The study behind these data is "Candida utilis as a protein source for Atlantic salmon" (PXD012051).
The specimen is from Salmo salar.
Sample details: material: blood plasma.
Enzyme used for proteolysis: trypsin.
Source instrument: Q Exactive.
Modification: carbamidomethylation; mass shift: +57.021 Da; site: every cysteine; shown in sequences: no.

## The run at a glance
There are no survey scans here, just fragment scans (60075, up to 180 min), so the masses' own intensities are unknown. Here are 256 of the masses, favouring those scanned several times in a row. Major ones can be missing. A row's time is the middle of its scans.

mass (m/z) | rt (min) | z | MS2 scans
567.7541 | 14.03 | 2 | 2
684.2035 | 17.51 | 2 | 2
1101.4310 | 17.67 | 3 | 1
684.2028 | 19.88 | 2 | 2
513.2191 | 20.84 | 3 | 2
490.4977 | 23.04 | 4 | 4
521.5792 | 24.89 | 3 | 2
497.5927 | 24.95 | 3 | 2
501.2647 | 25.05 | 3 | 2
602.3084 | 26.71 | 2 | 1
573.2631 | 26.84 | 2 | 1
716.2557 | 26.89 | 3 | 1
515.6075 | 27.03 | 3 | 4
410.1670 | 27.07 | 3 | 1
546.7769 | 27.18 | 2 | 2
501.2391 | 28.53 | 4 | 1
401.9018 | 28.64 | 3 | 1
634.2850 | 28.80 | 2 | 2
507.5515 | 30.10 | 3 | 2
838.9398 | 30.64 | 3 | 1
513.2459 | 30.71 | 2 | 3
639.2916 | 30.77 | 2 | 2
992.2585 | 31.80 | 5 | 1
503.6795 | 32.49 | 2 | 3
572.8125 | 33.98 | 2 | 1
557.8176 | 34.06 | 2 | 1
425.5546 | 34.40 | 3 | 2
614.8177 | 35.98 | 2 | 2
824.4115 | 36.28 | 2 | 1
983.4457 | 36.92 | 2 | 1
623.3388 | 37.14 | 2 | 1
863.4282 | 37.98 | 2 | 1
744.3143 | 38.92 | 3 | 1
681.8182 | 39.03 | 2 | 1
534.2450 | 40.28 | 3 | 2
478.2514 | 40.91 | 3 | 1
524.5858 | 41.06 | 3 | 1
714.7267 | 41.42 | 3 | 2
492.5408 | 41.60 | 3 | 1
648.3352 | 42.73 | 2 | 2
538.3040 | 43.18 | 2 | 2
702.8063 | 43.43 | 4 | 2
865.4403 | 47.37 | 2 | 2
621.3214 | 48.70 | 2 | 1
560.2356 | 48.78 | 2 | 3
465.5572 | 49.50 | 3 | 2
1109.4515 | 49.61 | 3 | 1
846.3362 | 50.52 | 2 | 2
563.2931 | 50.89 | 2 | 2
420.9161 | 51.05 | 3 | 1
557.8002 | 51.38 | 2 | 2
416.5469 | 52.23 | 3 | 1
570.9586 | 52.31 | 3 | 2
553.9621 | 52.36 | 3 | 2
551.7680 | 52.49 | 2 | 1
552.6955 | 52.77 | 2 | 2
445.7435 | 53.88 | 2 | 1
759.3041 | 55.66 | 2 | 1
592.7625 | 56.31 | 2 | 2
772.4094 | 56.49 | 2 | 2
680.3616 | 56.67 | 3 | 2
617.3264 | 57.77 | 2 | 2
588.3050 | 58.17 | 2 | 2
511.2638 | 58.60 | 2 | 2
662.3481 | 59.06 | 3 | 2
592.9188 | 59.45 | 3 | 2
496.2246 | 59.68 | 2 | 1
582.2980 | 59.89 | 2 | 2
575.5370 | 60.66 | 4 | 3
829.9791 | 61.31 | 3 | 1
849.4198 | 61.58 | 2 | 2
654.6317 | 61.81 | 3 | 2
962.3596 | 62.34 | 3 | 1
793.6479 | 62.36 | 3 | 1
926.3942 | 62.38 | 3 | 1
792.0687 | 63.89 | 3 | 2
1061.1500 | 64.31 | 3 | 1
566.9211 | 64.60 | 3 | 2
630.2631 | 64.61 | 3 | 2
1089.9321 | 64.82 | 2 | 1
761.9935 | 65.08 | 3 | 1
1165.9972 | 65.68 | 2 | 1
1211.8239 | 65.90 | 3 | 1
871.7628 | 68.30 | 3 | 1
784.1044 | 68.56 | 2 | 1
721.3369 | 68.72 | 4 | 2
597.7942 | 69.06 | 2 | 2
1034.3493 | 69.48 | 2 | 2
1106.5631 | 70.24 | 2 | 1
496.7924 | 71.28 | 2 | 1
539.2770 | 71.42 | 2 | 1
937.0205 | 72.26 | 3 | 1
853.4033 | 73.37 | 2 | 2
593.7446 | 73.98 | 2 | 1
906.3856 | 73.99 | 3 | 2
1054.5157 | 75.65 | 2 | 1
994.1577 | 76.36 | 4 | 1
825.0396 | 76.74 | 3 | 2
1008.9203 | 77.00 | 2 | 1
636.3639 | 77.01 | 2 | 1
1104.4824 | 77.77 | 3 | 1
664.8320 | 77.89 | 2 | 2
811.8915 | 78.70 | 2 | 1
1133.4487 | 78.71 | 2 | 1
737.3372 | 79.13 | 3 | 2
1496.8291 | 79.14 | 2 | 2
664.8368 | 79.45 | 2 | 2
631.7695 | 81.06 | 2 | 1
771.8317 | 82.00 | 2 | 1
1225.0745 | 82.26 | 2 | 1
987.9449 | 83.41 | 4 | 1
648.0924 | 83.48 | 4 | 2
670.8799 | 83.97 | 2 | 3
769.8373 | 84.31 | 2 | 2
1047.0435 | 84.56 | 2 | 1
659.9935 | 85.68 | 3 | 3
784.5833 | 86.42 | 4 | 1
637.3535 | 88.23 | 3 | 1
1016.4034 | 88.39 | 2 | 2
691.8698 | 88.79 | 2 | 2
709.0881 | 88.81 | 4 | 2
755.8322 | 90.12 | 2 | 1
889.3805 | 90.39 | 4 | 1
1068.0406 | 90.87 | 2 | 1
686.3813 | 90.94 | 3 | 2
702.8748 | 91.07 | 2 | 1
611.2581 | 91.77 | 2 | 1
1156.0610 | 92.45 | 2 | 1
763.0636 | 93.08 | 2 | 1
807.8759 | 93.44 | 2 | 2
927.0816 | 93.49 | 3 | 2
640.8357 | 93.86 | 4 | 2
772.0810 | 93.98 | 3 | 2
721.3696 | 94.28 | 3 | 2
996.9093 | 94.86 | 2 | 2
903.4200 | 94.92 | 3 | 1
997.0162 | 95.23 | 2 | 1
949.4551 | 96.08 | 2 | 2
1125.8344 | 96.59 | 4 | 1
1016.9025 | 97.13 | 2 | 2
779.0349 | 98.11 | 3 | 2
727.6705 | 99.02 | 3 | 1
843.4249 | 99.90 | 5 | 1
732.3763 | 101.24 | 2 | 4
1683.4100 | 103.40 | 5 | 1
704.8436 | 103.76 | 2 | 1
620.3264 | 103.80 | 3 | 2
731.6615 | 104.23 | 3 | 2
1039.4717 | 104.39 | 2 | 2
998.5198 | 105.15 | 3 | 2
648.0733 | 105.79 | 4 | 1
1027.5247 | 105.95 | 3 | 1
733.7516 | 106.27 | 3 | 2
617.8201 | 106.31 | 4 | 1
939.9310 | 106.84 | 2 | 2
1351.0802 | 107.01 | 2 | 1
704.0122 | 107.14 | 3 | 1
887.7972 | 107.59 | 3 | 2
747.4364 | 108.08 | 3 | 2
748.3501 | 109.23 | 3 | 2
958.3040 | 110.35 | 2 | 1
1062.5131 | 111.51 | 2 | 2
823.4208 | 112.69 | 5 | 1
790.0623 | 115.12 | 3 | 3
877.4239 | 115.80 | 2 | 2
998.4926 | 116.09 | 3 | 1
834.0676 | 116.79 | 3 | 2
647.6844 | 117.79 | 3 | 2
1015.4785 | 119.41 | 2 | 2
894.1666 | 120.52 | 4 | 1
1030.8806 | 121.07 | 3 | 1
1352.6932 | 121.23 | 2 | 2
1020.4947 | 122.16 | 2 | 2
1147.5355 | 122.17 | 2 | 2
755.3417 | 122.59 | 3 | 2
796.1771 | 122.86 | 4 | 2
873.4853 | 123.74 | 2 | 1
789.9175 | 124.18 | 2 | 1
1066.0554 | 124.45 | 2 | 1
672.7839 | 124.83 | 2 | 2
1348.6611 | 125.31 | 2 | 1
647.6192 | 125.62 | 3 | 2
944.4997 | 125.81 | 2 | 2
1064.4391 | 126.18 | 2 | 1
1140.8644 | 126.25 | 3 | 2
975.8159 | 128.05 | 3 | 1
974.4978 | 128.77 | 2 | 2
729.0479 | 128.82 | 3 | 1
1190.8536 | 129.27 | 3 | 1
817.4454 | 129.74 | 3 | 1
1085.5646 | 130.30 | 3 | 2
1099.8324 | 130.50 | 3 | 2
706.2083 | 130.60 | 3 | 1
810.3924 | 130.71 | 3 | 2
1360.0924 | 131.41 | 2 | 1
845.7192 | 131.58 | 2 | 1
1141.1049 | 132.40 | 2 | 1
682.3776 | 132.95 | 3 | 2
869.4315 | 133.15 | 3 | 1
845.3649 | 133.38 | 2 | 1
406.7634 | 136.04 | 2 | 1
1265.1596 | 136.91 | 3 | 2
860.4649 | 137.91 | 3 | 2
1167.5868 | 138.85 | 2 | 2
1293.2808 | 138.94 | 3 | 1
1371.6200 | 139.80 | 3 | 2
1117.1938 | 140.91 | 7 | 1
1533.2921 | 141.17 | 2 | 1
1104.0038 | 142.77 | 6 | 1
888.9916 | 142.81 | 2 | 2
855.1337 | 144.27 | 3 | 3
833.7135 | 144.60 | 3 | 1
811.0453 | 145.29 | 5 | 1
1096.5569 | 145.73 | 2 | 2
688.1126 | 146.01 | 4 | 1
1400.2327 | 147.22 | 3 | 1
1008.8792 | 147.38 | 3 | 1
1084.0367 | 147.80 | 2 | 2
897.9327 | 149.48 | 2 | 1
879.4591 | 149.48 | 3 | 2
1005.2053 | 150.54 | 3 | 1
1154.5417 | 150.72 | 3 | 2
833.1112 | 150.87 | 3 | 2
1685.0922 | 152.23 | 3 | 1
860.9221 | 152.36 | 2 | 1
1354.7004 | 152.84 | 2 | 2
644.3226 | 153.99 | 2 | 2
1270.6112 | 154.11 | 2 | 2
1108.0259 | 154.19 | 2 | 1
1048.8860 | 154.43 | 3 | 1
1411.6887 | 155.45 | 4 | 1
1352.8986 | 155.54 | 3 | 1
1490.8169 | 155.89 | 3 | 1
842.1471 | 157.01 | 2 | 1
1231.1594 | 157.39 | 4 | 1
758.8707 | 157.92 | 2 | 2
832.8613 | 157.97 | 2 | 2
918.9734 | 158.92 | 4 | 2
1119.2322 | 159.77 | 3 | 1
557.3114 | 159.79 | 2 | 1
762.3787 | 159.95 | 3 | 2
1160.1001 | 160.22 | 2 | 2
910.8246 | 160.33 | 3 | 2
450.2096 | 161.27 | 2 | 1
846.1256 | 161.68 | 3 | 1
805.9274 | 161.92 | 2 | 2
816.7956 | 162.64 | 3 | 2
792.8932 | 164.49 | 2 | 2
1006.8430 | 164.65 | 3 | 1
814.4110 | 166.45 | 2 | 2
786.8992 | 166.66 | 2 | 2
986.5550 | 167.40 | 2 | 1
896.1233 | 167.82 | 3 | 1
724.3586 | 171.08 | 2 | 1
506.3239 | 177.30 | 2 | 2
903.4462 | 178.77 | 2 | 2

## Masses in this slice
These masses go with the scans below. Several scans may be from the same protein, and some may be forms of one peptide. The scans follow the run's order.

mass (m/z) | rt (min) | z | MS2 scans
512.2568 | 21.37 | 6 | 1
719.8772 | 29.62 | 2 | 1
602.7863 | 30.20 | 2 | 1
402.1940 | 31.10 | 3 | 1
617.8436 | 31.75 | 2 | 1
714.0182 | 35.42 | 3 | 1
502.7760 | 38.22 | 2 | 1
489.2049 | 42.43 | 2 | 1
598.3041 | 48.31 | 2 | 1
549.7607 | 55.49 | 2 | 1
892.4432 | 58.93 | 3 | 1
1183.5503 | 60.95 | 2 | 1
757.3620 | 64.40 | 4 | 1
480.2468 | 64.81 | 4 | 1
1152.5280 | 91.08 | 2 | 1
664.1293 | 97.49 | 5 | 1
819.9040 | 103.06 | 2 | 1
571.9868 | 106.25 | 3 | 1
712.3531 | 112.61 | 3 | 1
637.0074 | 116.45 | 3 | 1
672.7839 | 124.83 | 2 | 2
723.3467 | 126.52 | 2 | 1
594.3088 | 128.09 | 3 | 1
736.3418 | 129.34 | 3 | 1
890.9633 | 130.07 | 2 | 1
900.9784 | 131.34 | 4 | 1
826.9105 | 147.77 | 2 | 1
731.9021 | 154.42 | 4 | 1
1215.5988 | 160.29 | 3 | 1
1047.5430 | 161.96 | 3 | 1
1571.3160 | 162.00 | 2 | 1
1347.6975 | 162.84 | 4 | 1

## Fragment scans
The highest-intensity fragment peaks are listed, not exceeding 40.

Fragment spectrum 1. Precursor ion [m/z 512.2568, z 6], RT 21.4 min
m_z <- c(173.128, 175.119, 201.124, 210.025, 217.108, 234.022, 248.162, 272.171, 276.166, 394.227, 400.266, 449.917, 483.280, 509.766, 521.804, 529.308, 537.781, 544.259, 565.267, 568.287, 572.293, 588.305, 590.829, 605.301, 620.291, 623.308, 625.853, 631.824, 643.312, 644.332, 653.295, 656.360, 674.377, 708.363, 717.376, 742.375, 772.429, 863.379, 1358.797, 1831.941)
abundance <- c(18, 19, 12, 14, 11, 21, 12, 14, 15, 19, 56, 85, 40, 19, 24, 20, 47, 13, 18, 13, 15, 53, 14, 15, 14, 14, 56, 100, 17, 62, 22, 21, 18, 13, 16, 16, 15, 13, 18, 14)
Interpretation: unassigned

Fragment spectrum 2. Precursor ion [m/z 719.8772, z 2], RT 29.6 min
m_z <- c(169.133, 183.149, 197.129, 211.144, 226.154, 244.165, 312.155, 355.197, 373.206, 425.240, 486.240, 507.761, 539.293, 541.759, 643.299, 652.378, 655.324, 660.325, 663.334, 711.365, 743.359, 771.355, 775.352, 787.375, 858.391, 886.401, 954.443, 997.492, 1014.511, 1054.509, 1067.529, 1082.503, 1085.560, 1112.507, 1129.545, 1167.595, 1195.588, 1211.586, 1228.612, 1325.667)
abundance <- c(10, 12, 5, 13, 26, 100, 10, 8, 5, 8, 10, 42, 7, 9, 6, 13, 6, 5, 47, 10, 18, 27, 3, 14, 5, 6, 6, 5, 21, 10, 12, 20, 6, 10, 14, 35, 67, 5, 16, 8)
Interpretation: LPVDARPCTGQPK, probability 99%
Peak annotations: 244.165 (y(2)), 1195.588 (b(11)), 663.334 (y(12)++), 507.761 (y(9)++), 1167.595 (a(11)), 226.154 (y(2)-H2O), 1014.511 (y(9)), 1228.612 (y(11)), 1129.545 (y(10)), 787.375 (y(7)), 652.378 (b(6)), 211.144 (b(2)), 1067.529 (b(10)), 183.149 (a(2)), 711.365 (p-NH3++), 1112.507 (y(10)-NH3), 312.155 (int(PVD)), 169.133 (int(PV-CO)), 425.240 (b(4)), 1325.667 (y(12)), 355.197 (y(3)-NH3), 539.293 (int(PVDAR)), 197.129 (int(PV)), 1211.586 (y(11)-NH3), 997.492 (y(9)-NH3)

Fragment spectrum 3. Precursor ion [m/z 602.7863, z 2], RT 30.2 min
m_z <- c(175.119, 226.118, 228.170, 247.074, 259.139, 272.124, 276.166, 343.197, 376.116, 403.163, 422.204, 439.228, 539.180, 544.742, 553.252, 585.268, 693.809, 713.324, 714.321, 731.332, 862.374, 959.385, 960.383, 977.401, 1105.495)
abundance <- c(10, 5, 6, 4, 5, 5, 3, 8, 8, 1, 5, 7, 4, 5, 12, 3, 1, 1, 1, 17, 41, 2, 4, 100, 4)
Interpretation: VKDMEYYTR, probability 99%
Peak annotations: 977.401 (y(7)), 862.374 (y(6)), 731.332 (y(5)), 553.252 (y(8)++), 175.119 (y(1)), 343.197 (b(3)), 376.116 (int(DME)), 439.228 (y(3)), 228.170 (b(2)), 422.204 (y(3)-NH3), 544.742 (y(8)-NH3++), 259.139 (y(2)-NH3), 960.383 (y(7)-NH3), 1105.495 (y(8)), 247.074 (int(DM)), 539.180 (int(DMEY)), 276.166 (y(2)), 585.268 (b(5)-H2O), 959.385 (y(7)-H2O), 713.324 (y(5)-H2O)

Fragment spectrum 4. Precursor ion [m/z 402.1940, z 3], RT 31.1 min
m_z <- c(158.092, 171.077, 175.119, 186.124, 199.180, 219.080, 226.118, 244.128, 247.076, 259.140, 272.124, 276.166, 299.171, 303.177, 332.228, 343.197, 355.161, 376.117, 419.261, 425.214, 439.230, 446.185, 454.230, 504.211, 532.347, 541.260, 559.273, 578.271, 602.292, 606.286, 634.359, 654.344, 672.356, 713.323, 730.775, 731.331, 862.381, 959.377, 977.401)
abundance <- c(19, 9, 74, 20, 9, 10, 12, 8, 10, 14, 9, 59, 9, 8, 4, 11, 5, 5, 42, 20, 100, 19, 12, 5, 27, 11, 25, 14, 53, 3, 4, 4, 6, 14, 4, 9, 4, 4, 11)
Same neutral mass as scan 3, in a different charge state. The peaks in common include scan 3's b(3), y(1), y(2), y(3), y(5), y(6) and y(7).
Interpretation: VKDMEYYTR, probability 99%
Peak annotations: 439.230 (y(3)), 175.119 (y(1)), 276.166 (y(2)), 602.292 (y(4)), 158.092 (y(1)-NH3), 259.140 (y(2)-NH3), 713.323 (y(5)-H2O), 977.401 (y(7)), 343.197 (b(3)), 219.080 (int(DM-CO)), 247.076 (int(DM)), 731.331 (y(5)), 244.128 (int(KD)), 504.211 (int(KDME)), 376.117 (int(DME)), 862.381 (y(6))

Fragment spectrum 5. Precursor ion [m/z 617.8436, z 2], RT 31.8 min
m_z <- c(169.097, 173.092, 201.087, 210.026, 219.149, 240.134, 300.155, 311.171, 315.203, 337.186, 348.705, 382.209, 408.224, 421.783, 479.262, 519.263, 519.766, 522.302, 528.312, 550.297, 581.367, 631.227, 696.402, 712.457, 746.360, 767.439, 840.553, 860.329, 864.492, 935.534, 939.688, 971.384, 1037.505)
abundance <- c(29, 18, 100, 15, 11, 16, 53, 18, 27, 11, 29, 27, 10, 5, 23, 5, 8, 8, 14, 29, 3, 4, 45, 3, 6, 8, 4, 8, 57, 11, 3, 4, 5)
Interpretation: AEVAPAPAAAAPAK, probability 99%
Peak annotations: 201.087 (b(2)), 864.492 (y(10)), 300.155 (b(3)), 696.402 (y(8)), 169.097 (int(AP)), 348.705 (y(8)++), 315.203 (y(3)), 382.209 (int(PAAAA)), 479.262 (int(PAPAAA)), 173.092 (a(2)), 311.171 (int(APAA)), 240.134 (int(APA)), 528.312 (y(6)), 337.186 (int(APAP)), 935.534 (y(11)), 408.224 (int(PAPAA)), 767.439 (y(9))

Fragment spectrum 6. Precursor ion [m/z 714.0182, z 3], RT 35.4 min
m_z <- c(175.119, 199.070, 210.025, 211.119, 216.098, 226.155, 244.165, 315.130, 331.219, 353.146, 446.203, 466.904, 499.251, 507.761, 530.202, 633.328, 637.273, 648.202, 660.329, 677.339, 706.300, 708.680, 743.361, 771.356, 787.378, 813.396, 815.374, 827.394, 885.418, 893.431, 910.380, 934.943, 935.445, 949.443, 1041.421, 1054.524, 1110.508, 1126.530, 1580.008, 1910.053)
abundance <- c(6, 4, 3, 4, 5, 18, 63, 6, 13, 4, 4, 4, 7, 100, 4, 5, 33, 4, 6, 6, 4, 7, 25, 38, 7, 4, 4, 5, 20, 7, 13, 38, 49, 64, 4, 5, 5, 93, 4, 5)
Compared with scan 2, the neutral mass is about 701.29 Da heavier. Recurring here: scan 2's y(2), y(7) and y(9)++. Moved by the same mass: that scan's b(4) to 1126.530 (b(10) here).
Interpretation: NEAACRLPVDARPCTGQPK, probability 90%
Peak annotations: 507.761 (y(9)++), 1126.530 (b(10)), 244.165 (y(2)), 226.155 (y(2)-H2O), 787.378 (y(7)), 499.251 (y(9)-NH3++), 677.339 (b(12)++), 315.130 (b(3)), 216.098 (a(2)), 815.374 (b(7))

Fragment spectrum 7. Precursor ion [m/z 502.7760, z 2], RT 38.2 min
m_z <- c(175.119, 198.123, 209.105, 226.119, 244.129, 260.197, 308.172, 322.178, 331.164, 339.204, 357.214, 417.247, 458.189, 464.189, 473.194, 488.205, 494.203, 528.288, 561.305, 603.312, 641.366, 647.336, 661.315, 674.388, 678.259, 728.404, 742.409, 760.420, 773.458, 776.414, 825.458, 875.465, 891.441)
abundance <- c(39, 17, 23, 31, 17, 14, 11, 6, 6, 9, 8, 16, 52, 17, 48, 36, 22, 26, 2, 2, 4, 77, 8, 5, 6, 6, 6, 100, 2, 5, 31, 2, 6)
Interpretation: VGSLETELR selected as M+1, probability 95%
Peak annotations: 760.420 (y(6)), 647.336 (y(5)), 175.119 (y(1)), 226.119 (b(3)-H2O), 244.129 (b(3)), 417.247 (y(3)), 339.204 (b(4)-H2O), 357.214 (b(4)), 742.409 (y(6)-H2O)

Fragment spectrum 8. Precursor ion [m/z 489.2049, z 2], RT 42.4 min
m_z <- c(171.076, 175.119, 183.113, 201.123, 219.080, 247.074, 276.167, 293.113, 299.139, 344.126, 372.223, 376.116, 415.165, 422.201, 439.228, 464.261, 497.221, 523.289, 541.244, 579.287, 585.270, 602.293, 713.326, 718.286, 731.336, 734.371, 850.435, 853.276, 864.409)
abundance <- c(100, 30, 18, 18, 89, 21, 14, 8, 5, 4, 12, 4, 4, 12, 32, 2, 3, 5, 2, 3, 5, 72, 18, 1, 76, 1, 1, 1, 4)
Relative to scan 3, this peptide measures about 227.16 Da lighter. Recurring here: that scan's y(1), y(2), y(3) and y(5).
Interpretation: DMEYYTR, probability 99%
Peak annotations: 219.080 (a(2)), 731.336 (y(5)), 602.293 (y(4)), 439.228 (y(3)), 175.119 (y(1)), 247.074 (b(2)), 713.326 (y(5)-H2O), 276.167 (y(2)), 422.201 (y(3)-NH3), 293.113 (int(EY)), 585.270 (y(4)-NH3), 376.116 (b(3))

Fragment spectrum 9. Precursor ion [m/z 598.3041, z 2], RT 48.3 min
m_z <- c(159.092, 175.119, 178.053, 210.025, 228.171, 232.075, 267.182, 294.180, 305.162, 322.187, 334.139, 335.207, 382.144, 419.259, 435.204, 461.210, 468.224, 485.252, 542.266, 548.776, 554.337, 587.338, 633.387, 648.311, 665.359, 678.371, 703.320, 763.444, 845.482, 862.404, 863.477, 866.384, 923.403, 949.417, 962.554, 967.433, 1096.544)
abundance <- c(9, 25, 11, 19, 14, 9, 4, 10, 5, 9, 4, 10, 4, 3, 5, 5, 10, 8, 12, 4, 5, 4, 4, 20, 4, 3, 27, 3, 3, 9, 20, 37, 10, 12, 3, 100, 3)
Interpretation: VKTYSMYFR selected as M+1, probability 99%
Peak annotations: 967.433 (y(7)), 866.384 (y(6)), 703.320 (y(5)), 175.119 (y(1)), 228.171 (b(2)), 949.417 (y(7)-H2O), 468.224 (y(3)-NH3), 322.187 (y(2)), 485.252 (y(3)), 305.162 (y(2)-NH3), 382.144 (int(YSM))

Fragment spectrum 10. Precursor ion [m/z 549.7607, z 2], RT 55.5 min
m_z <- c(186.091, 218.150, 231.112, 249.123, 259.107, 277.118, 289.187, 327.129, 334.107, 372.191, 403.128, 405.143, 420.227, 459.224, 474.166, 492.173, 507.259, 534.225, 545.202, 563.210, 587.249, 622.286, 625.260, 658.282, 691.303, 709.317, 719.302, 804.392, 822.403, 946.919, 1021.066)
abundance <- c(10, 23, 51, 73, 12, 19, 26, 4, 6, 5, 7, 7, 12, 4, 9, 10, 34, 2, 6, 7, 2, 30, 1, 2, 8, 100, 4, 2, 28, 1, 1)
Interpretation: EFLSDSMAAK, probability 99%
Peak annotations: 709.317 (y(7)), 249.123 (a(2)), 507.259 (y(5)), 622.286 (y(6)), 822.403 (y(8)), 289.187 (y(3)), 218.150 (y(2)), 277.118 (b(2)), 259.107 (b(2)-H2O), 420.227 (y(4)), 691.303 (y(7)-H2O), 405.143 (int(DSMA)), 334.107 (int(DSM)), 372.191 (b(3)-H2O), 459.224 (b(4)-H2O), 804.392 (y(8)-H2O)

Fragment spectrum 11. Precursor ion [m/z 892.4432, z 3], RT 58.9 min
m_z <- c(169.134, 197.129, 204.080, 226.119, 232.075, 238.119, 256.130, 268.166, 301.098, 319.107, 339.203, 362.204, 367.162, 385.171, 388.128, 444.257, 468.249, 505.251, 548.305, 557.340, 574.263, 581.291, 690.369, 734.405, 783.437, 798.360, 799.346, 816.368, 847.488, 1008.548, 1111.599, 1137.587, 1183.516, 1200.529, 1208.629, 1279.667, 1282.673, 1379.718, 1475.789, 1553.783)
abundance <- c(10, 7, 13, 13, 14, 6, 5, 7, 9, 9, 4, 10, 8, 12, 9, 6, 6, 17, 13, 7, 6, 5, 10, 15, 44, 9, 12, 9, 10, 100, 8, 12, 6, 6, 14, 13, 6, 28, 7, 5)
Interpretation: QNKGECVPGTEPVAAEPQPEITAPR, probability 90%
Peak annotations: 1008.548 (y(9)), 783.437 (y(7)), 1208.629 (y(11)), 226.119 (int(PQ)), 1279.667 (y(12)), 385.171 (int(PGTE)), 799.346 (b(7)-NH3), 1137.587 (y(10)), 169.134 (int(VP-CO)), 816.368 (b(7)), 798.360 (b(7)-H2O), 268.166 (int(PVA)), 557.340 (y(5)), 1475.789 (y(14)), 197.129 (int(VP)), 444.257 (y(4)), 1183.516 (b(11)-NH3), 1200.529 (b(11)), 238.119 (int(PGT-H2O)), 468.249 (int(QPEI)), 256.130 (int(PGT)), 581.291 (int(PGTEPV)), 339.203 (int(PVAA))
Probably mixed in: CASSPGNTYLSVSVSQK (2+), giving 232.075 (b(2)), 319.107 (b(3)), 362.204 (y(3)), 548.305 (y(5)), 734.405 (y(7)), 847.488 (y(8)), 1111.599 (y(10)), 1282.673 (y(12)), 1379.718 (y(13)), 1553.783 (y(15))

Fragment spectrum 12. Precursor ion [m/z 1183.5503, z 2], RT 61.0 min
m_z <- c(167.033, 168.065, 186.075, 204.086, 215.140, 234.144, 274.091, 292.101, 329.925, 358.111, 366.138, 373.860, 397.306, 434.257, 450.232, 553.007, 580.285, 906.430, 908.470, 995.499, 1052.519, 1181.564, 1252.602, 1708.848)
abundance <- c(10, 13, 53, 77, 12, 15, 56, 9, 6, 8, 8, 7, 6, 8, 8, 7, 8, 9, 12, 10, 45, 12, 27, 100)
Interpretation: SYEVAVSDNFAYTDPVDGSISK selected as M+2, probability 60%
Peak annotations: 1252.602 (y(12)), 234.144 (y(2)), 1181.564 (y(11)), 434.257 (y(4))

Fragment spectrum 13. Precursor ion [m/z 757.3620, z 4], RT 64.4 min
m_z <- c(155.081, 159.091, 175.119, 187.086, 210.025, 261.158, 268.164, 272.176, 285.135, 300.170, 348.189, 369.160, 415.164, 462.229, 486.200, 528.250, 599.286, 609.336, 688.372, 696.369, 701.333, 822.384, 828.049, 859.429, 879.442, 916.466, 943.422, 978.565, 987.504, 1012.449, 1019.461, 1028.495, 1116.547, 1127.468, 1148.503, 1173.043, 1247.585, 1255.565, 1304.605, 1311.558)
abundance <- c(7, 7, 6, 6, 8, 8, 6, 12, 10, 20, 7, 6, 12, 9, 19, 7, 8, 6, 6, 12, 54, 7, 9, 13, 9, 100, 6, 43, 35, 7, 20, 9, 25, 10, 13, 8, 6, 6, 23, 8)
Interpretation: IWVFHSNSGLCLDNKKDYCQVNSNK, probability 90%
Peak annotations: 300.170 (b(2)), 1019.461 (y(17)-H2O++), 272.176 (a(2)), 1127.468 (y(9)), 1028.495 (b(9)), 462.229 (y(4)), 261.158 (y(2)), 348.189 (y(3)), 1012.449 (y(8)), 822.384 (b(14)++), 159.091 (immonium W), 943.422 (y(15)++), 1255.565 (y(10))

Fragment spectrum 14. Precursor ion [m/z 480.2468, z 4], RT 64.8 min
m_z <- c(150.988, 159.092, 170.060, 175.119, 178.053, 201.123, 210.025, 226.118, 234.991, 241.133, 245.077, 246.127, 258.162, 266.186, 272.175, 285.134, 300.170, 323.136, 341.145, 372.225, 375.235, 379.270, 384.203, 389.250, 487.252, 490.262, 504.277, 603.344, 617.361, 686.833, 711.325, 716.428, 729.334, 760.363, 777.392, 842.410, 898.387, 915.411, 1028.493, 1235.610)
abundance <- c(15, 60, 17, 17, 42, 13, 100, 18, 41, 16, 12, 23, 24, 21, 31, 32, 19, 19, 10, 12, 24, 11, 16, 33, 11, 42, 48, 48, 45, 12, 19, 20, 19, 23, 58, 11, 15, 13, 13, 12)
Interpretation: IWVFHSNSGLCLDNKK, probability 99%
Peak annotations: 159.092 (immonium W), 777.392 (y(6)), 504.277 (y(4)), 617.361 (y(5)), 389.250 (y(3)), 272.175 (a(2)), 760.363 (y(13)++), 300.170 (b(2)), 384.203 (int(VFH)), 1028.493 (b(9)), 1235.610 (y(11)), 686.833 (y(12)++), 372.225 (y(3)-NH3), 487.252 (y(4)-NH3)

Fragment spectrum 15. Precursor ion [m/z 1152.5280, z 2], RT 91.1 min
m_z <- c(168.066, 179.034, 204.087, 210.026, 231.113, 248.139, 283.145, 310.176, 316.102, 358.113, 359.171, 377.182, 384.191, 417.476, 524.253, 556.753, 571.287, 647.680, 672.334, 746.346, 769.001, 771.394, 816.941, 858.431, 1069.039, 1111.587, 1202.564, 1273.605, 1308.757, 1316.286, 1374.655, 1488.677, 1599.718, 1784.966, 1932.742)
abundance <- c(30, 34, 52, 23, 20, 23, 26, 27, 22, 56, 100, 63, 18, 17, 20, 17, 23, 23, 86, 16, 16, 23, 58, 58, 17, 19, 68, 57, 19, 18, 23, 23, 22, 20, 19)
Interpretation: FTQFYENTATENSVTNFYK, probability 99%
Peak annotations: 359.171 (b(3)-H2O), 672.334 (y(5)), 1202.564 (y(10)), 377.182 (b(3)), 858.431 (y(7)), 1273.605 (y(11)), 310.176 (y(2)), 1488.677 (y(13)), 771.394 (y(6)), 571.287 (y(4)), 1374.655 (y(12)), 1599.718 (y(14)-H2O), 231.113 (b(2)-H2O), 524.253 (b(4))

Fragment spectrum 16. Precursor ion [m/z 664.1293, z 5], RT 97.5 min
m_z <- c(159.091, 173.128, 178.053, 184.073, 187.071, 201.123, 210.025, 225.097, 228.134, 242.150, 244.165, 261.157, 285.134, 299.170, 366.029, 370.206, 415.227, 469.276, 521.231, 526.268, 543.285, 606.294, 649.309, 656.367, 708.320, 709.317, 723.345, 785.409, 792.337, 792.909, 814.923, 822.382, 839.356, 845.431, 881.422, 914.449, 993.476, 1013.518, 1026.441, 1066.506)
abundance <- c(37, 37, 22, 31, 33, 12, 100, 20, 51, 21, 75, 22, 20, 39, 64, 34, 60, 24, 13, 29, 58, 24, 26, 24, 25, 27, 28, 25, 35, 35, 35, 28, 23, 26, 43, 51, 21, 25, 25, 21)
Interpretation: VQAAVGPMTESLGEGQGQAAKDYIEELQGNPK selected as M+1, probability 80%; else VQAAVGPM[Oxidation]TESLGQGQGQAAKDYVEELQGNPK, probability 10%
Peak annotations for the leading candidate: 244.165 (y(2)), 415.227 (y(4)), 543.285 (y(5)), 914.449 (y(8)), 228.134 (b(2)), 299.170 (b(3)), 370.206 (b(4)), 526.268 (y(5)-NH3), 785.409 (y(7)), 656.367 (y(6)), 469.276 (b(5)), 1066.506 (y(20)++), 242.150 (int(AAV))

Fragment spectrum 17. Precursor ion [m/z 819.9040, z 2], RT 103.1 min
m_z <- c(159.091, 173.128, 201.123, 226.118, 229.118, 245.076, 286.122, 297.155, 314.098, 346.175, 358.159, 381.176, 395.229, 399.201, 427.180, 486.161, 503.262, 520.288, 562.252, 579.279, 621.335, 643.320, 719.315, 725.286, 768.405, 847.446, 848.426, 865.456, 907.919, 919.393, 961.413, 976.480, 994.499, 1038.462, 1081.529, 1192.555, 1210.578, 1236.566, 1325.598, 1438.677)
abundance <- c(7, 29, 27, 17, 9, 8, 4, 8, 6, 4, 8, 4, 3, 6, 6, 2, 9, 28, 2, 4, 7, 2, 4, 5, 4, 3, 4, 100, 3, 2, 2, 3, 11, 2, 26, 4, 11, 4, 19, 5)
Interpretation: SLLDESEPFTPTFR, probability 99%
Peak annotations: 865.456 (y(7)), 173.128 (a(2)), 520.288 (y(4)), 201.123 (b(2)), 1081.529 (y(9)), 1325.598 (y(11)), 1210.578 (y(10)), 994.499 (y(8)), 503.262 (y(4)-NH3), 229.118 (int(LD)), 358.159 (int(LDE)), 245.076 (int(DE)), 621.335 (y(5)), 1438.677 (y(12)), 1192.555 (y(10)-H2O), 768.405 (y(6)), 346.175 (int(PFT)), 848.426 (y(7)-NH3), 976.480 (y(8)-H2O), 847.446 (y(7)-H2O)

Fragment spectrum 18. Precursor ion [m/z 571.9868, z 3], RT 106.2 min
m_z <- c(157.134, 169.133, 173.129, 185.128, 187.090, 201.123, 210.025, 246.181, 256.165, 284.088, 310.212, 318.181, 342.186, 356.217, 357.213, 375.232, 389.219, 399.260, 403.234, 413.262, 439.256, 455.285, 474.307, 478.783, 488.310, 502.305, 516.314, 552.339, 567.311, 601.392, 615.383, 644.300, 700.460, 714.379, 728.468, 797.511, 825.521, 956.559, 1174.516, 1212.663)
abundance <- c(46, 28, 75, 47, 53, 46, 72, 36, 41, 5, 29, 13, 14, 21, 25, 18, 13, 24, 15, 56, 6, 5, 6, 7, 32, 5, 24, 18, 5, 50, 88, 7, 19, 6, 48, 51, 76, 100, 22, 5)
Interpretation: ALAFVGQDDPVLIEVK, probability 99%
Peak annotations: 797.511 (y(7)), 601.392 (y(5)), 185.128 (b(2)), 157.134 (a(2)), 256.165 (b(3)), 246.181 (y(2)), 488.310 (y(4)), 310.212 (int(PVL)), 357.213 (y(3)-H2O), 399.260 (y(7)++), 356.217 (int(LIE)), 700.460 (y(6)), 552.339 (int(PVLIE)), 403.234 (b(4)), 318.181 (int(AFV)), 474.307 (a(5)), 502.305 (b(5)), 455.285 (int(VLIE)), 1212.663 (y(11))

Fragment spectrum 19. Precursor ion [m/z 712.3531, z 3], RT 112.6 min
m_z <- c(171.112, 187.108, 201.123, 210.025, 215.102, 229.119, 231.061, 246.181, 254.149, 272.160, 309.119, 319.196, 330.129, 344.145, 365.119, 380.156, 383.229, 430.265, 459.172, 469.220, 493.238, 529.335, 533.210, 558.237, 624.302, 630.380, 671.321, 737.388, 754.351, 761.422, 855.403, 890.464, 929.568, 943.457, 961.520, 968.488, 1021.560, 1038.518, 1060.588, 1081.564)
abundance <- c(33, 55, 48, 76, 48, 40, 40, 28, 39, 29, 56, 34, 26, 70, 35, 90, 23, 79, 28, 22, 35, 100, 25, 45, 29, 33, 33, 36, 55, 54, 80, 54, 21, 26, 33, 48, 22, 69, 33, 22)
Interpretation: N[Deamidated]DVEVIGTSESLEMTPLATK, probability 98%
Peak annotations: 529.335 (y(5)), 344.145 (int(DVE)), 761.422 (y(7)), 890.464 (y(8)), 558.237 (b(5)), 231.061 (b(2)), 254.149 (int(IGT-H2O)), 319.196 (y(3)), 671.321 (b(6)), 630.380 (y(6)), 272.160 (int(IGT)), 459.172 (b(4)), 330.129 (b(3)), 383.229 (int(TPLA))

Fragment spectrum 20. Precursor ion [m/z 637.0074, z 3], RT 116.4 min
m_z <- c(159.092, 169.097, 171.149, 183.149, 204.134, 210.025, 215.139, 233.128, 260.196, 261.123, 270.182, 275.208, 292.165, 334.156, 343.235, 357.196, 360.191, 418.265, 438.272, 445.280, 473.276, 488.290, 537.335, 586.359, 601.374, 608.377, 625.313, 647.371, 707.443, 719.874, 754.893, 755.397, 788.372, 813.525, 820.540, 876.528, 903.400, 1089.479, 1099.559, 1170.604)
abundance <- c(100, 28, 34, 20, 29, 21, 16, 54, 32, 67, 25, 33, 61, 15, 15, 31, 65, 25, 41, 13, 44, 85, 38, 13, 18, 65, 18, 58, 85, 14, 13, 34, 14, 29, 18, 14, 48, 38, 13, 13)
Interpretation: KYFWYDWIVAVYKK, probability 99%
Peak annotations: 159.092 (immonium W), 707.443 (y(6)), 608.377 (y(5)), 292.165 (b(2)), 903.400 (b(6)), 438.272 (y(3)), 537.335 (y(4)), 1089.479 (b(7)), 275.208 (y(2)), 270.182 (int(VAV)), 625.313 (b(4)), 820.540 (y(7)), 788.372 (b(5))

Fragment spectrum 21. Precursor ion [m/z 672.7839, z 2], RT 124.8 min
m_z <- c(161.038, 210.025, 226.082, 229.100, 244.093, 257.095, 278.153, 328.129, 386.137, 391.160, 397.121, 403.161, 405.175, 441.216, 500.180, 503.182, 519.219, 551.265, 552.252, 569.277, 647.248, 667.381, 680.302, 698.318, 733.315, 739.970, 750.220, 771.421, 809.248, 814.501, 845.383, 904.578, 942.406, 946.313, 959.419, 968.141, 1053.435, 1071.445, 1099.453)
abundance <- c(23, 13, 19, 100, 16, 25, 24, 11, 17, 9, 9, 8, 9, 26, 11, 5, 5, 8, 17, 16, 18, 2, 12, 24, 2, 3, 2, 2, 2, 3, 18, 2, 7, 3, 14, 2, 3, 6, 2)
Interpretation: none found

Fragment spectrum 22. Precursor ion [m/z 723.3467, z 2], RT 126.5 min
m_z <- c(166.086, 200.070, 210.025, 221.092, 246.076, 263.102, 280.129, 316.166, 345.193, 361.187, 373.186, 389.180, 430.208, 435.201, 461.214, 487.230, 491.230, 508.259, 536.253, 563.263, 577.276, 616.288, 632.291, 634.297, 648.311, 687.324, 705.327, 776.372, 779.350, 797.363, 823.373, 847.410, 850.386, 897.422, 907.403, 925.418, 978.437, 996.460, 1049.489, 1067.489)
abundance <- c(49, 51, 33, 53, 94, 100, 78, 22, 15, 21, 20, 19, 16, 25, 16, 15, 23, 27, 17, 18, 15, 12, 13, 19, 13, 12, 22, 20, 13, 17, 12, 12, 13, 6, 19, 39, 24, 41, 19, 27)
Interpretation: YGPAFGGFAGAAVNF, probability 99%
Peak annotations: 263.102 (y(2)-NH3), 280.129 (y(2)), 221.092 (b(2)), 166.086 (y(1)), 996.460 (b(11)), 925.418 (b(10)), 1067.489 (b(12)), 978.437 (b(11)-H2O), 316.166 (int(PAF)), 361.187 (y(3)-H2O), 373.186 (int(GPAF)), 907.403 (b(10)-H2O), 389.180 (b(4)), 1049.489 (b(12)-H2O), 536.253 (b(5)), 797.363 (b(8)), 430.208 (int(PAFGG)), 577.276 (int(PAFGGF)), 779.350 (b(8)-H2O), 850.386 (b(9)-H2O), 632.291 (b(7)-H2O), 897.422 (a(10))

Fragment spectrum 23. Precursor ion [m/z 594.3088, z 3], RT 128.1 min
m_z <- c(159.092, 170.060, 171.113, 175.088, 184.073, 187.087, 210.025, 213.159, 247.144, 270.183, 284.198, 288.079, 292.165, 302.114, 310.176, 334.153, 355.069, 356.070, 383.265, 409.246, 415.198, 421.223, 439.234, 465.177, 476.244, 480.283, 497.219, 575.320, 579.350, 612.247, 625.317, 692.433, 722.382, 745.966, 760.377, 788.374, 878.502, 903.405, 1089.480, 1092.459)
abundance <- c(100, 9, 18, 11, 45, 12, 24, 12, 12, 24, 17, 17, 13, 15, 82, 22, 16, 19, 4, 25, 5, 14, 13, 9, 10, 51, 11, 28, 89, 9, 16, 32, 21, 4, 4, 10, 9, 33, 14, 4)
Relative to scan 20, the neutral mass is about 128.10 Da lighter. Recurring here: scan 20's b(2), b(4), b(5), b(6) and b(7). Moved by the same mass: scan 20's y(3) to 310.176 (y(2) here), y(4) to 409.246 (y(3) here), y(5) to 480.283 (y(4) here), y(6) to 579.350 (y(5) here), y(7) to 692.433 (y(6) here).
Interpretation: KYFWYDWIVAVYK, probability 99%
Peak annotations: 159.092 (immonium W), 579.350 (y(5)), 310.176 (y(2)), 480.283 (y(4)), 903.405 (b(6)), 692.433 (y(6)), 409.246 (y(3)), 270.183 (int(VAV)), 334.153 (int(FW)), 171.113 (int(VA)), 284.198 (int(IVA)), 625.317 (b(4)), 302.114 (int(DW)), 421.223 (b(3)-H2O), 1089.480 (b(7)), 292.165 (b(2)), 439.234 (b(3)), 213.159 (int(IV)), 497.219 (int(YFW)), 788.374 (b(5)), 878.502 (y(7)), 612.247 (int(FWYD)), 465.177 (int(WYD)), 415.198 (int(DWI)), 760.377 (a(5)), 383.265 (int(IVAV))

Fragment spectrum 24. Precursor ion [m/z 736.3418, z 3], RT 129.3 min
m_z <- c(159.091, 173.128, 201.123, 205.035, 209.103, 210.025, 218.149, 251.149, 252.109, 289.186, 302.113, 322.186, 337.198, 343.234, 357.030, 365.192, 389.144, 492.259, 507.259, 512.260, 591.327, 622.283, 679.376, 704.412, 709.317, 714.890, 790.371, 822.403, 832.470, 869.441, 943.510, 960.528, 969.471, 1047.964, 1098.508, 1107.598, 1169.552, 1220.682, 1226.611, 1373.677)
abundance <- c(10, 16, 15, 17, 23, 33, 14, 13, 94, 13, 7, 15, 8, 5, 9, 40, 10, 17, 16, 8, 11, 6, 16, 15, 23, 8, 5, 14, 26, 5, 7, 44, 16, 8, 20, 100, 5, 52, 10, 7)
Compared with scan 10, the neutral mass is about 1108.50 Da heavier. Recurring here: that scan's y(2), y(3), y(5), y(6), y(7) and y(8).
Interpretation: ISNSWDMFKEFLSDSMAAK, probability 99%
Peak annotations: 709.317 (y(7)), 1098.508 (y(10)), 969.471 (y(9)), 507.259 (y(5)), 173.128 (a(2)), 201.123 (b(2)), 218.149 (y(2)), 822.403 (y(8)), 289.186 (y(3)), 159.091 (immonium W), 1226.611 (y(11)), 389.144 (int(SWD)), 1373.677 (y(12)), 622.283 (y(6))

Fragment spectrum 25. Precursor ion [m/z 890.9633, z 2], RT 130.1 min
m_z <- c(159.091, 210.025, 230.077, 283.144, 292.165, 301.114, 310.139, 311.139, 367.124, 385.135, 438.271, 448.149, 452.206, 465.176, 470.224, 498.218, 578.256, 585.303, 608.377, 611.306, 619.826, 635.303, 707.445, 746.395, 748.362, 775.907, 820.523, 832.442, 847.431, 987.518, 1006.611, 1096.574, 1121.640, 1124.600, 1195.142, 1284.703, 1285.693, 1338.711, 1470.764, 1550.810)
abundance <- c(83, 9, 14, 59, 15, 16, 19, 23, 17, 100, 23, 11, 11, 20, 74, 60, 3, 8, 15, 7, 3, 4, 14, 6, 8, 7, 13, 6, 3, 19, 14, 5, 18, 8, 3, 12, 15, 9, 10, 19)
Relative to scan 20, the neutral mass is about 128.09 Da lighter. Shared peaks include scan 20's y(3), y(5), y(6) and y(7).
Interpretation: YFWYDWIVAVYKK, probability 90%
Peak annotations: 159.091 (immonium W), 283.144 (a(2)), 438.271 (y(3)), 311.139 (b(2)), 465.176 (int(WYD)), 1121.640 (y(9)), 608.377 (y(5)), 707.445 (y(6)), 1006.611 (y(8)), 820.523 (y(7)), 1284.703 (y(10)), 1470.764 (y(11))
Probably mixed in: DNALSSIPPDIPDTLHQLWLTGNR (3+), giving 230.077 (b(2)), 301.114 (b(3)), 746.395 (y(6)), 1124.600 (y(9)), 1550.810 (y(13))

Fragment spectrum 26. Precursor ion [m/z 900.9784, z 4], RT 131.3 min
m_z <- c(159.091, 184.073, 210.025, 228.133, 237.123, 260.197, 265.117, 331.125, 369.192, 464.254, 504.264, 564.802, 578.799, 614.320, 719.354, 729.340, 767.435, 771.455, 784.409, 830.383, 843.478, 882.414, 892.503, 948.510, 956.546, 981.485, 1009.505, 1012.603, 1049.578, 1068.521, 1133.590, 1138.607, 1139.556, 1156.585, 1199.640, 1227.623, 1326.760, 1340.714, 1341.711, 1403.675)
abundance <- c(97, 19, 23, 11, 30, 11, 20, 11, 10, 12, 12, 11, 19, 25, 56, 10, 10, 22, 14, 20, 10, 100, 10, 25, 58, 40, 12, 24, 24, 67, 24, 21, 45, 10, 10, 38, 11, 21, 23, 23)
Interpretation: KLDSITLQINSLKTEVQWVTYASVYSQDELK selected as M+1, probability 90%
Peak annotations: 882.414 (y(7)), 159.091 (immonium W), 1068.521 (y(9)), 956.546 (b(17)++), 719.354 (y(6)), 1139.556 (y(10)), 981.485 (y(8)), 237.123 (int(TY-CO)), 614.320 (y(5)-H2O), 1049.578 (b(18)++), 1012.603 (b(9)), 1403.675 (y(12)), 771.455 (b(7)), 265.117 (int(TY)), 504.264 (y(4)), 1326.760 (b(12)), 331.125 (int(SQD)), 260.197 (y(2)), 228.133 (int(IN)), 892.503 (b(16)++)

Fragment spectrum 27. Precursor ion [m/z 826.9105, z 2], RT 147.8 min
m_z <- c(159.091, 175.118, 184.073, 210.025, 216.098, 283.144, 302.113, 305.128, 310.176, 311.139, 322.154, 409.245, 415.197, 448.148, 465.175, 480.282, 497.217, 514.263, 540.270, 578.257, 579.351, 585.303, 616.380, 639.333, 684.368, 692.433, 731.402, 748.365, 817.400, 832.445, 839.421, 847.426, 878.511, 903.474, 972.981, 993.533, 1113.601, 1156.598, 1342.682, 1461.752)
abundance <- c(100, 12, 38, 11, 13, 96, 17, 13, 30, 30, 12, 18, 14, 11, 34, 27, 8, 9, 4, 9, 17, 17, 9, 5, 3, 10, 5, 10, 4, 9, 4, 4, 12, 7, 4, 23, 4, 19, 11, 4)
Against scan 23, the neutral mass is about 128.10 Da lighter. Recurring here: scan 23's y(2), y(3), y(4), y(5), y(6) and y(7). Shifted by that mass: that scan's b(3) to 311.139 (b(2) here), b(4) to 497.217 (b(3) here).
Interpretation: YFWYDWIVAVYK, probability 99%
Peak annotations: 159.091 (immonium W), 283.144 (a(2)), 465.175 (int(WYD)), 311.139 (b(2)), 310.176 (y(2)), 480.282 (y(4)), 993.533 (y(8)), 1156.598 (y(9)), 409.245 (y(3)), 302.113 (int(DW)), 579.351 (y(5)), 415.197 (int(DWI)), 878.511 (y(7)), 1342.682 (y(10)), 692.433 (y(6)), 578.257 (int(YDWI)), 514.263 (int(DWIV)), 497.217 (b(3))

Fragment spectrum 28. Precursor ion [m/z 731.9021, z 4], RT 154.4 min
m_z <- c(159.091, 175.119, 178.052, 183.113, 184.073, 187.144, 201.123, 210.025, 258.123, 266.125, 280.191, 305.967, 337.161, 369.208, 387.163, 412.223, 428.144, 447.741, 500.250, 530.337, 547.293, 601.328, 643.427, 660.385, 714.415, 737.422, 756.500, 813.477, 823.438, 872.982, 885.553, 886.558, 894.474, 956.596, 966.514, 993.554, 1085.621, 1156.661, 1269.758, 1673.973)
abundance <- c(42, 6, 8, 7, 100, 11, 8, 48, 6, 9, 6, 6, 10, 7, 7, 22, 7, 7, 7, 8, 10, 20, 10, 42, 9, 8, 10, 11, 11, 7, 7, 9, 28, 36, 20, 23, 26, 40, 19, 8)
Interpretation: GHAAPILYAAWAEAGFVKEADLINLRK, probability 90%
Peak annotations: 159.091 (immonium W), 660.385 (b(7)), 894.474 (b(9)), 412.223 (b(8)++), 823.438 (b(8)), 756.500 (y(6)), 547.293 (b(6)), 643.427 (y(5)), 337.161 (b(4)), 266.125 (b(3)), 714.415 (y(12)-H2O++), 530.337 (y(4)), 447.741 (b(9)++), 387.163 (int(WAE))

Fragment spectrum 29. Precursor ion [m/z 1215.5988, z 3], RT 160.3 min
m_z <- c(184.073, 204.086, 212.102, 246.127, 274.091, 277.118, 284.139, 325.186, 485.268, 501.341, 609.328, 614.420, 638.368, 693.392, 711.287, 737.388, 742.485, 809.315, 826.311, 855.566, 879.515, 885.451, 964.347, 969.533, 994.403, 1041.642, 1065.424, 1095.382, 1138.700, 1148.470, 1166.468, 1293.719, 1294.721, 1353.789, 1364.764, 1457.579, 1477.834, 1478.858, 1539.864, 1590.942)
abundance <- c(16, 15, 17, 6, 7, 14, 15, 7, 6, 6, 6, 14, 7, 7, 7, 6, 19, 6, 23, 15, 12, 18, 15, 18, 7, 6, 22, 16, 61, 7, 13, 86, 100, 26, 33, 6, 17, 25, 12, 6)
Interpretation: DCAVHQDPAATYQCIFEVWSQPWLGAIQLIK, probability 90%
Peak annotations: 1138.700 (y(10)), 1353.789 (y(12)), 826.311 (b(7)), 1065.424 (b(10)), 742.485 (y(7)), 855.566 (y(8)), 614.420 (y(5)), 1166.468 (b(11)), 1539.864 (y(13)), 994.403 (b(9)), 1148.470 (b(11)-H2O), 638.368 (int(PWLGAI)), 711.287 (b(6)), 809.315 (b(14)++), 1041.642 (y(9)), 501.341 (y(4))

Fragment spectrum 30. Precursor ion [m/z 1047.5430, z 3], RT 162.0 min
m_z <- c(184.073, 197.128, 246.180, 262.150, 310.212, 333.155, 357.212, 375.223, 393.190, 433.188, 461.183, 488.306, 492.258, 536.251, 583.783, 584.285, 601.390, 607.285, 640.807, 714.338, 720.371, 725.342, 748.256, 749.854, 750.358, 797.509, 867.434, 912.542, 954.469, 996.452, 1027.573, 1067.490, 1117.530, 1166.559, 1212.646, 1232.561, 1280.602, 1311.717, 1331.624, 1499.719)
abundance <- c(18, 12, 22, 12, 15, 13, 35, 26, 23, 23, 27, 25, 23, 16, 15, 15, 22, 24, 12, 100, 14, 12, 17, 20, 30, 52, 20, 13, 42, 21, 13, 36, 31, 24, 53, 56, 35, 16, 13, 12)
Compared with scan 18, the neutral mass is about 1426.67 Da heavier. The peaks in common include scan 18's y(2), y(4), y(5), y(7) and y(11).
Interpretation: YGPAFGGFAGAAVNFALAFVGQDDPVLIEVK, probability 90%
Peak annotations: 1212.646 (y(11)), 797.509 (y(7)), 1067.490 (b(12)), 357.212 (y(3)-H2O), 1280.602 (b(14)), 375.223 (y(3)), 488.306 (y(4)), 1166.559 (b(13)), 601.390 (y(5)), 246.180 (y(2)), 996.452 (b(11)), 536.251 (b(5)), 1311.717 (y(12)), 310.212 (int(PVL)), 912.542 (y(8)), 333.155 (int(NFA)), 1027.573 (y(9)), 197.128 (int(PV))

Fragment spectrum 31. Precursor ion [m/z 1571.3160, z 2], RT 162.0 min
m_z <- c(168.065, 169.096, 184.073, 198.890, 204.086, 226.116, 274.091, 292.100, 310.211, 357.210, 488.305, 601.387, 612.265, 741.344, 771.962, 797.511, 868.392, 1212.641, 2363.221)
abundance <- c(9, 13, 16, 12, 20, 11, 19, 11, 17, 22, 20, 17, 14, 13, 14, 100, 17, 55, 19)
Interpretation: YGPAFGGFAGAAVNFALAFVGQDDPVLIEVK selected as M+1, probability 60%
Peak annotations: 797.511 (y(7)), 1212.641 (y(11)), 357.210 (y(3)-H2O), 488.305 (y(4)), 868.392 (b(9)), 310.211 (int(PVL)), 601.387 (y(5)), 169.096 (int(PA)), 226.116 (int(GPA))

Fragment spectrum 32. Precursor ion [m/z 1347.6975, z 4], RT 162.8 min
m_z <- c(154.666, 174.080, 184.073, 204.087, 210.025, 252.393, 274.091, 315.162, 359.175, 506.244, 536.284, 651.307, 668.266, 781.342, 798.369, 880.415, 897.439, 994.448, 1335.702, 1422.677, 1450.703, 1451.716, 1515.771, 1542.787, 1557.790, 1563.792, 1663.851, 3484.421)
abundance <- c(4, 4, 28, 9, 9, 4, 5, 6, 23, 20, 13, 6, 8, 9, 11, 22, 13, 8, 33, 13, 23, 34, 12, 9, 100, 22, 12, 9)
Interpretation: no reliable match

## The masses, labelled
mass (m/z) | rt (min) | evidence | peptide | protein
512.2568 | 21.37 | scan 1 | no label | -
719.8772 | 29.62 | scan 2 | LPVDARPCTGQPK | Protein AMBP (A0A1S3LTS1)
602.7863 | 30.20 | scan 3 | VKDMEYYTR | EGF-like domain-containing protein (A0A1S3S0Q1)
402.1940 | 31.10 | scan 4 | VKDMEYYTR | EGF-like domain-containing protein (A0A1S3S0Q1)
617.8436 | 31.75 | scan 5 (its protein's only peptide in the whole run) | AEVAPAPAAAAPAK | Histone H1 (P84408) (rests on one peptide)
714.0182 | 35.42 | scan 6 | NEAACRLPVDARPCTGQPK | Protein AMBP (A0A1S3LTS1)
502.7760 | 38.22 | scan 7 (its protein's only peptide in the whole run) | VGSLETELR selected as M+1 | Protein bicaudal D homolog 1 isoform X1 (A0ABM3DA61) (rests on one peptide)
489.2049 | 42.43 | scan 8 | DMEYYTR | EGF-like domain-containing protein (A0A1S3S0Q1)
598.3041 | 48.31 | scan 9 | VKTYSMYFR selected as M+1 | EGF-like domain-containing protein (A0A1S3S0Q1)
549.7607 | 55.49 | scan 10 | EFLSDSMAAK | EGF-like domain-containing protein (A0A1S3S0Q1)
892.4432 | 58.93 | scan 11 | QNKGECVPGTEPVAAEPQPEITAPR | Protein AMBP (A0A1S3LTS1)
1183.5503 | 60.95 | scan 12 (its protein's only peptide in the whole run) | SYEVAVSDNFAYTDPVDGSISK selected as M+2 (uncertain) | a variant or close relative of pgm1, if the peptide is right (rests on one peptide)
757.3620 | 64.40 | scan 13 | IWVFHSNSGLCLDNKKDYCQVNSNK | Protein AMBP (A0A1S3LTS1)
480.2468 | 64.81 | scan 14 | IWVFHSNSGLCLDNKK | Protein AMBP (A0A1S3LTS1)
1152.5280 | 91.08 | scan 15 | FTQFYENTATENSVTNFYK | EGF-like domain-containing protein (A0A1S3S0Q1)
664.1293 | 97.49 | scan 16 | VQAAVGPMTESLGEGQGQAAKDYIEELQGNPK selected as M+1 (uncertain) | apoa2, if the peptide is right
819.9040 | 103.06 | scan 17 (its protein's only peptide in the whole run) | SLLDESEPFTPTFR | FA9 (rests on one peptide)
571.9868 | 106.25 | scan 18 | ALAFVGQDDPVLIEVK | EGF-like domain-containing protein (A0A1S3S0Q1)
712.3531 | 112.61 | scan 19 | N[Deamidated]DVEVIGTSESLEMTPLATK | EGF-like domain-containing protein (A0A1S3S0Q1)
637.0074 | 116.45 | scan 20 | KYFWYDWIVAVYKK | EGF-like domain-containing protein (A0A1S3S0Q1)
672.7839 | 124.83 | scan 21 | no label | -
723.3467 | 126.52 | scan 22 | YGPAFGGFAGAAVNF | EGF-like domain-containing protein (A0A1S3S0Q1)
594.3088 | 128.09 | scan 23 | KYFWYDWIVAVYK | EGF-like domain-containing protein (A0A1S3S0Q1)
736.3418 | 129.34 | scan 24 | ISNSWDMFKEFLSDSMAAK | EGF-like domain-containing protein (A0A1S3S0Q1)
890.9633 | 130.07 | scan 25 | YFWYDWIVAVYKK | EGF-like domain-containing protein (A0A1S3S0Q1)
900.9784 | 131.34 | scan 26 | KLDSITLQINSLKTEVQWVTYASVYSQDELK selected as M+1 | EGF-like domain-containing protein (A0A1S3S0Q1)
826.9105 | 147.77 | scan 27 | YFWYDWIVAVYK | EGF-like domain-containing protein (A0A1S3S0Q1)
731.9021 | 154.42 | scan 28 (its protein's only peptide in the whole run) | GHAAPILYAAWAEAGFVKEADLINLRK | TKT (rests on one peptide)
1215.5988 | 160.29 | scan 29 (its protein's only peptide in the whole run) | DCAVHQDPAATYQCIFEVWSQPWLGAIQLIK | CYT (rests on one peptide)
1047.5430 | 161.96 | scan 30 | YGPAFGGFAGAAVNFALAFVGQDDPVLIEVK | EGF-like domain-containing protein (A0A1S3S0Q1)
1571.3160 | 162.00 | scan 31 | YGPAFGGFAGAAVNFALAFVGQDDPVLIEVK selected as M+1 (uncertain) | EGF-like domain-containing protein (A0A1S3S0Q1), if the peptide is right
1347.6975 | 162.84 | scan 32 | no label | -

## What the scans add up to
- Scans 2, 6, 11, 13 and 14: 5 peptides of Protein AMBP (LOC100136563, A0A1S3LTS1). These scans cover residues 182-206 and 287-330 of its 356 residues.
- Scans 3, 4, 8, 9, 10, 15, 18, 19, 20, 22, 23, 24, 25, 26, 27 and 30: 15 peptides of EGF-like domain-containing protein (LOC106606371, A0A1S3S0Q1). These scans cover residues 22-30, 73-103, 112-161, 173-191, 219-227, 283-302 and 310-323 of its 512 residues. Scan 31 may belong here too.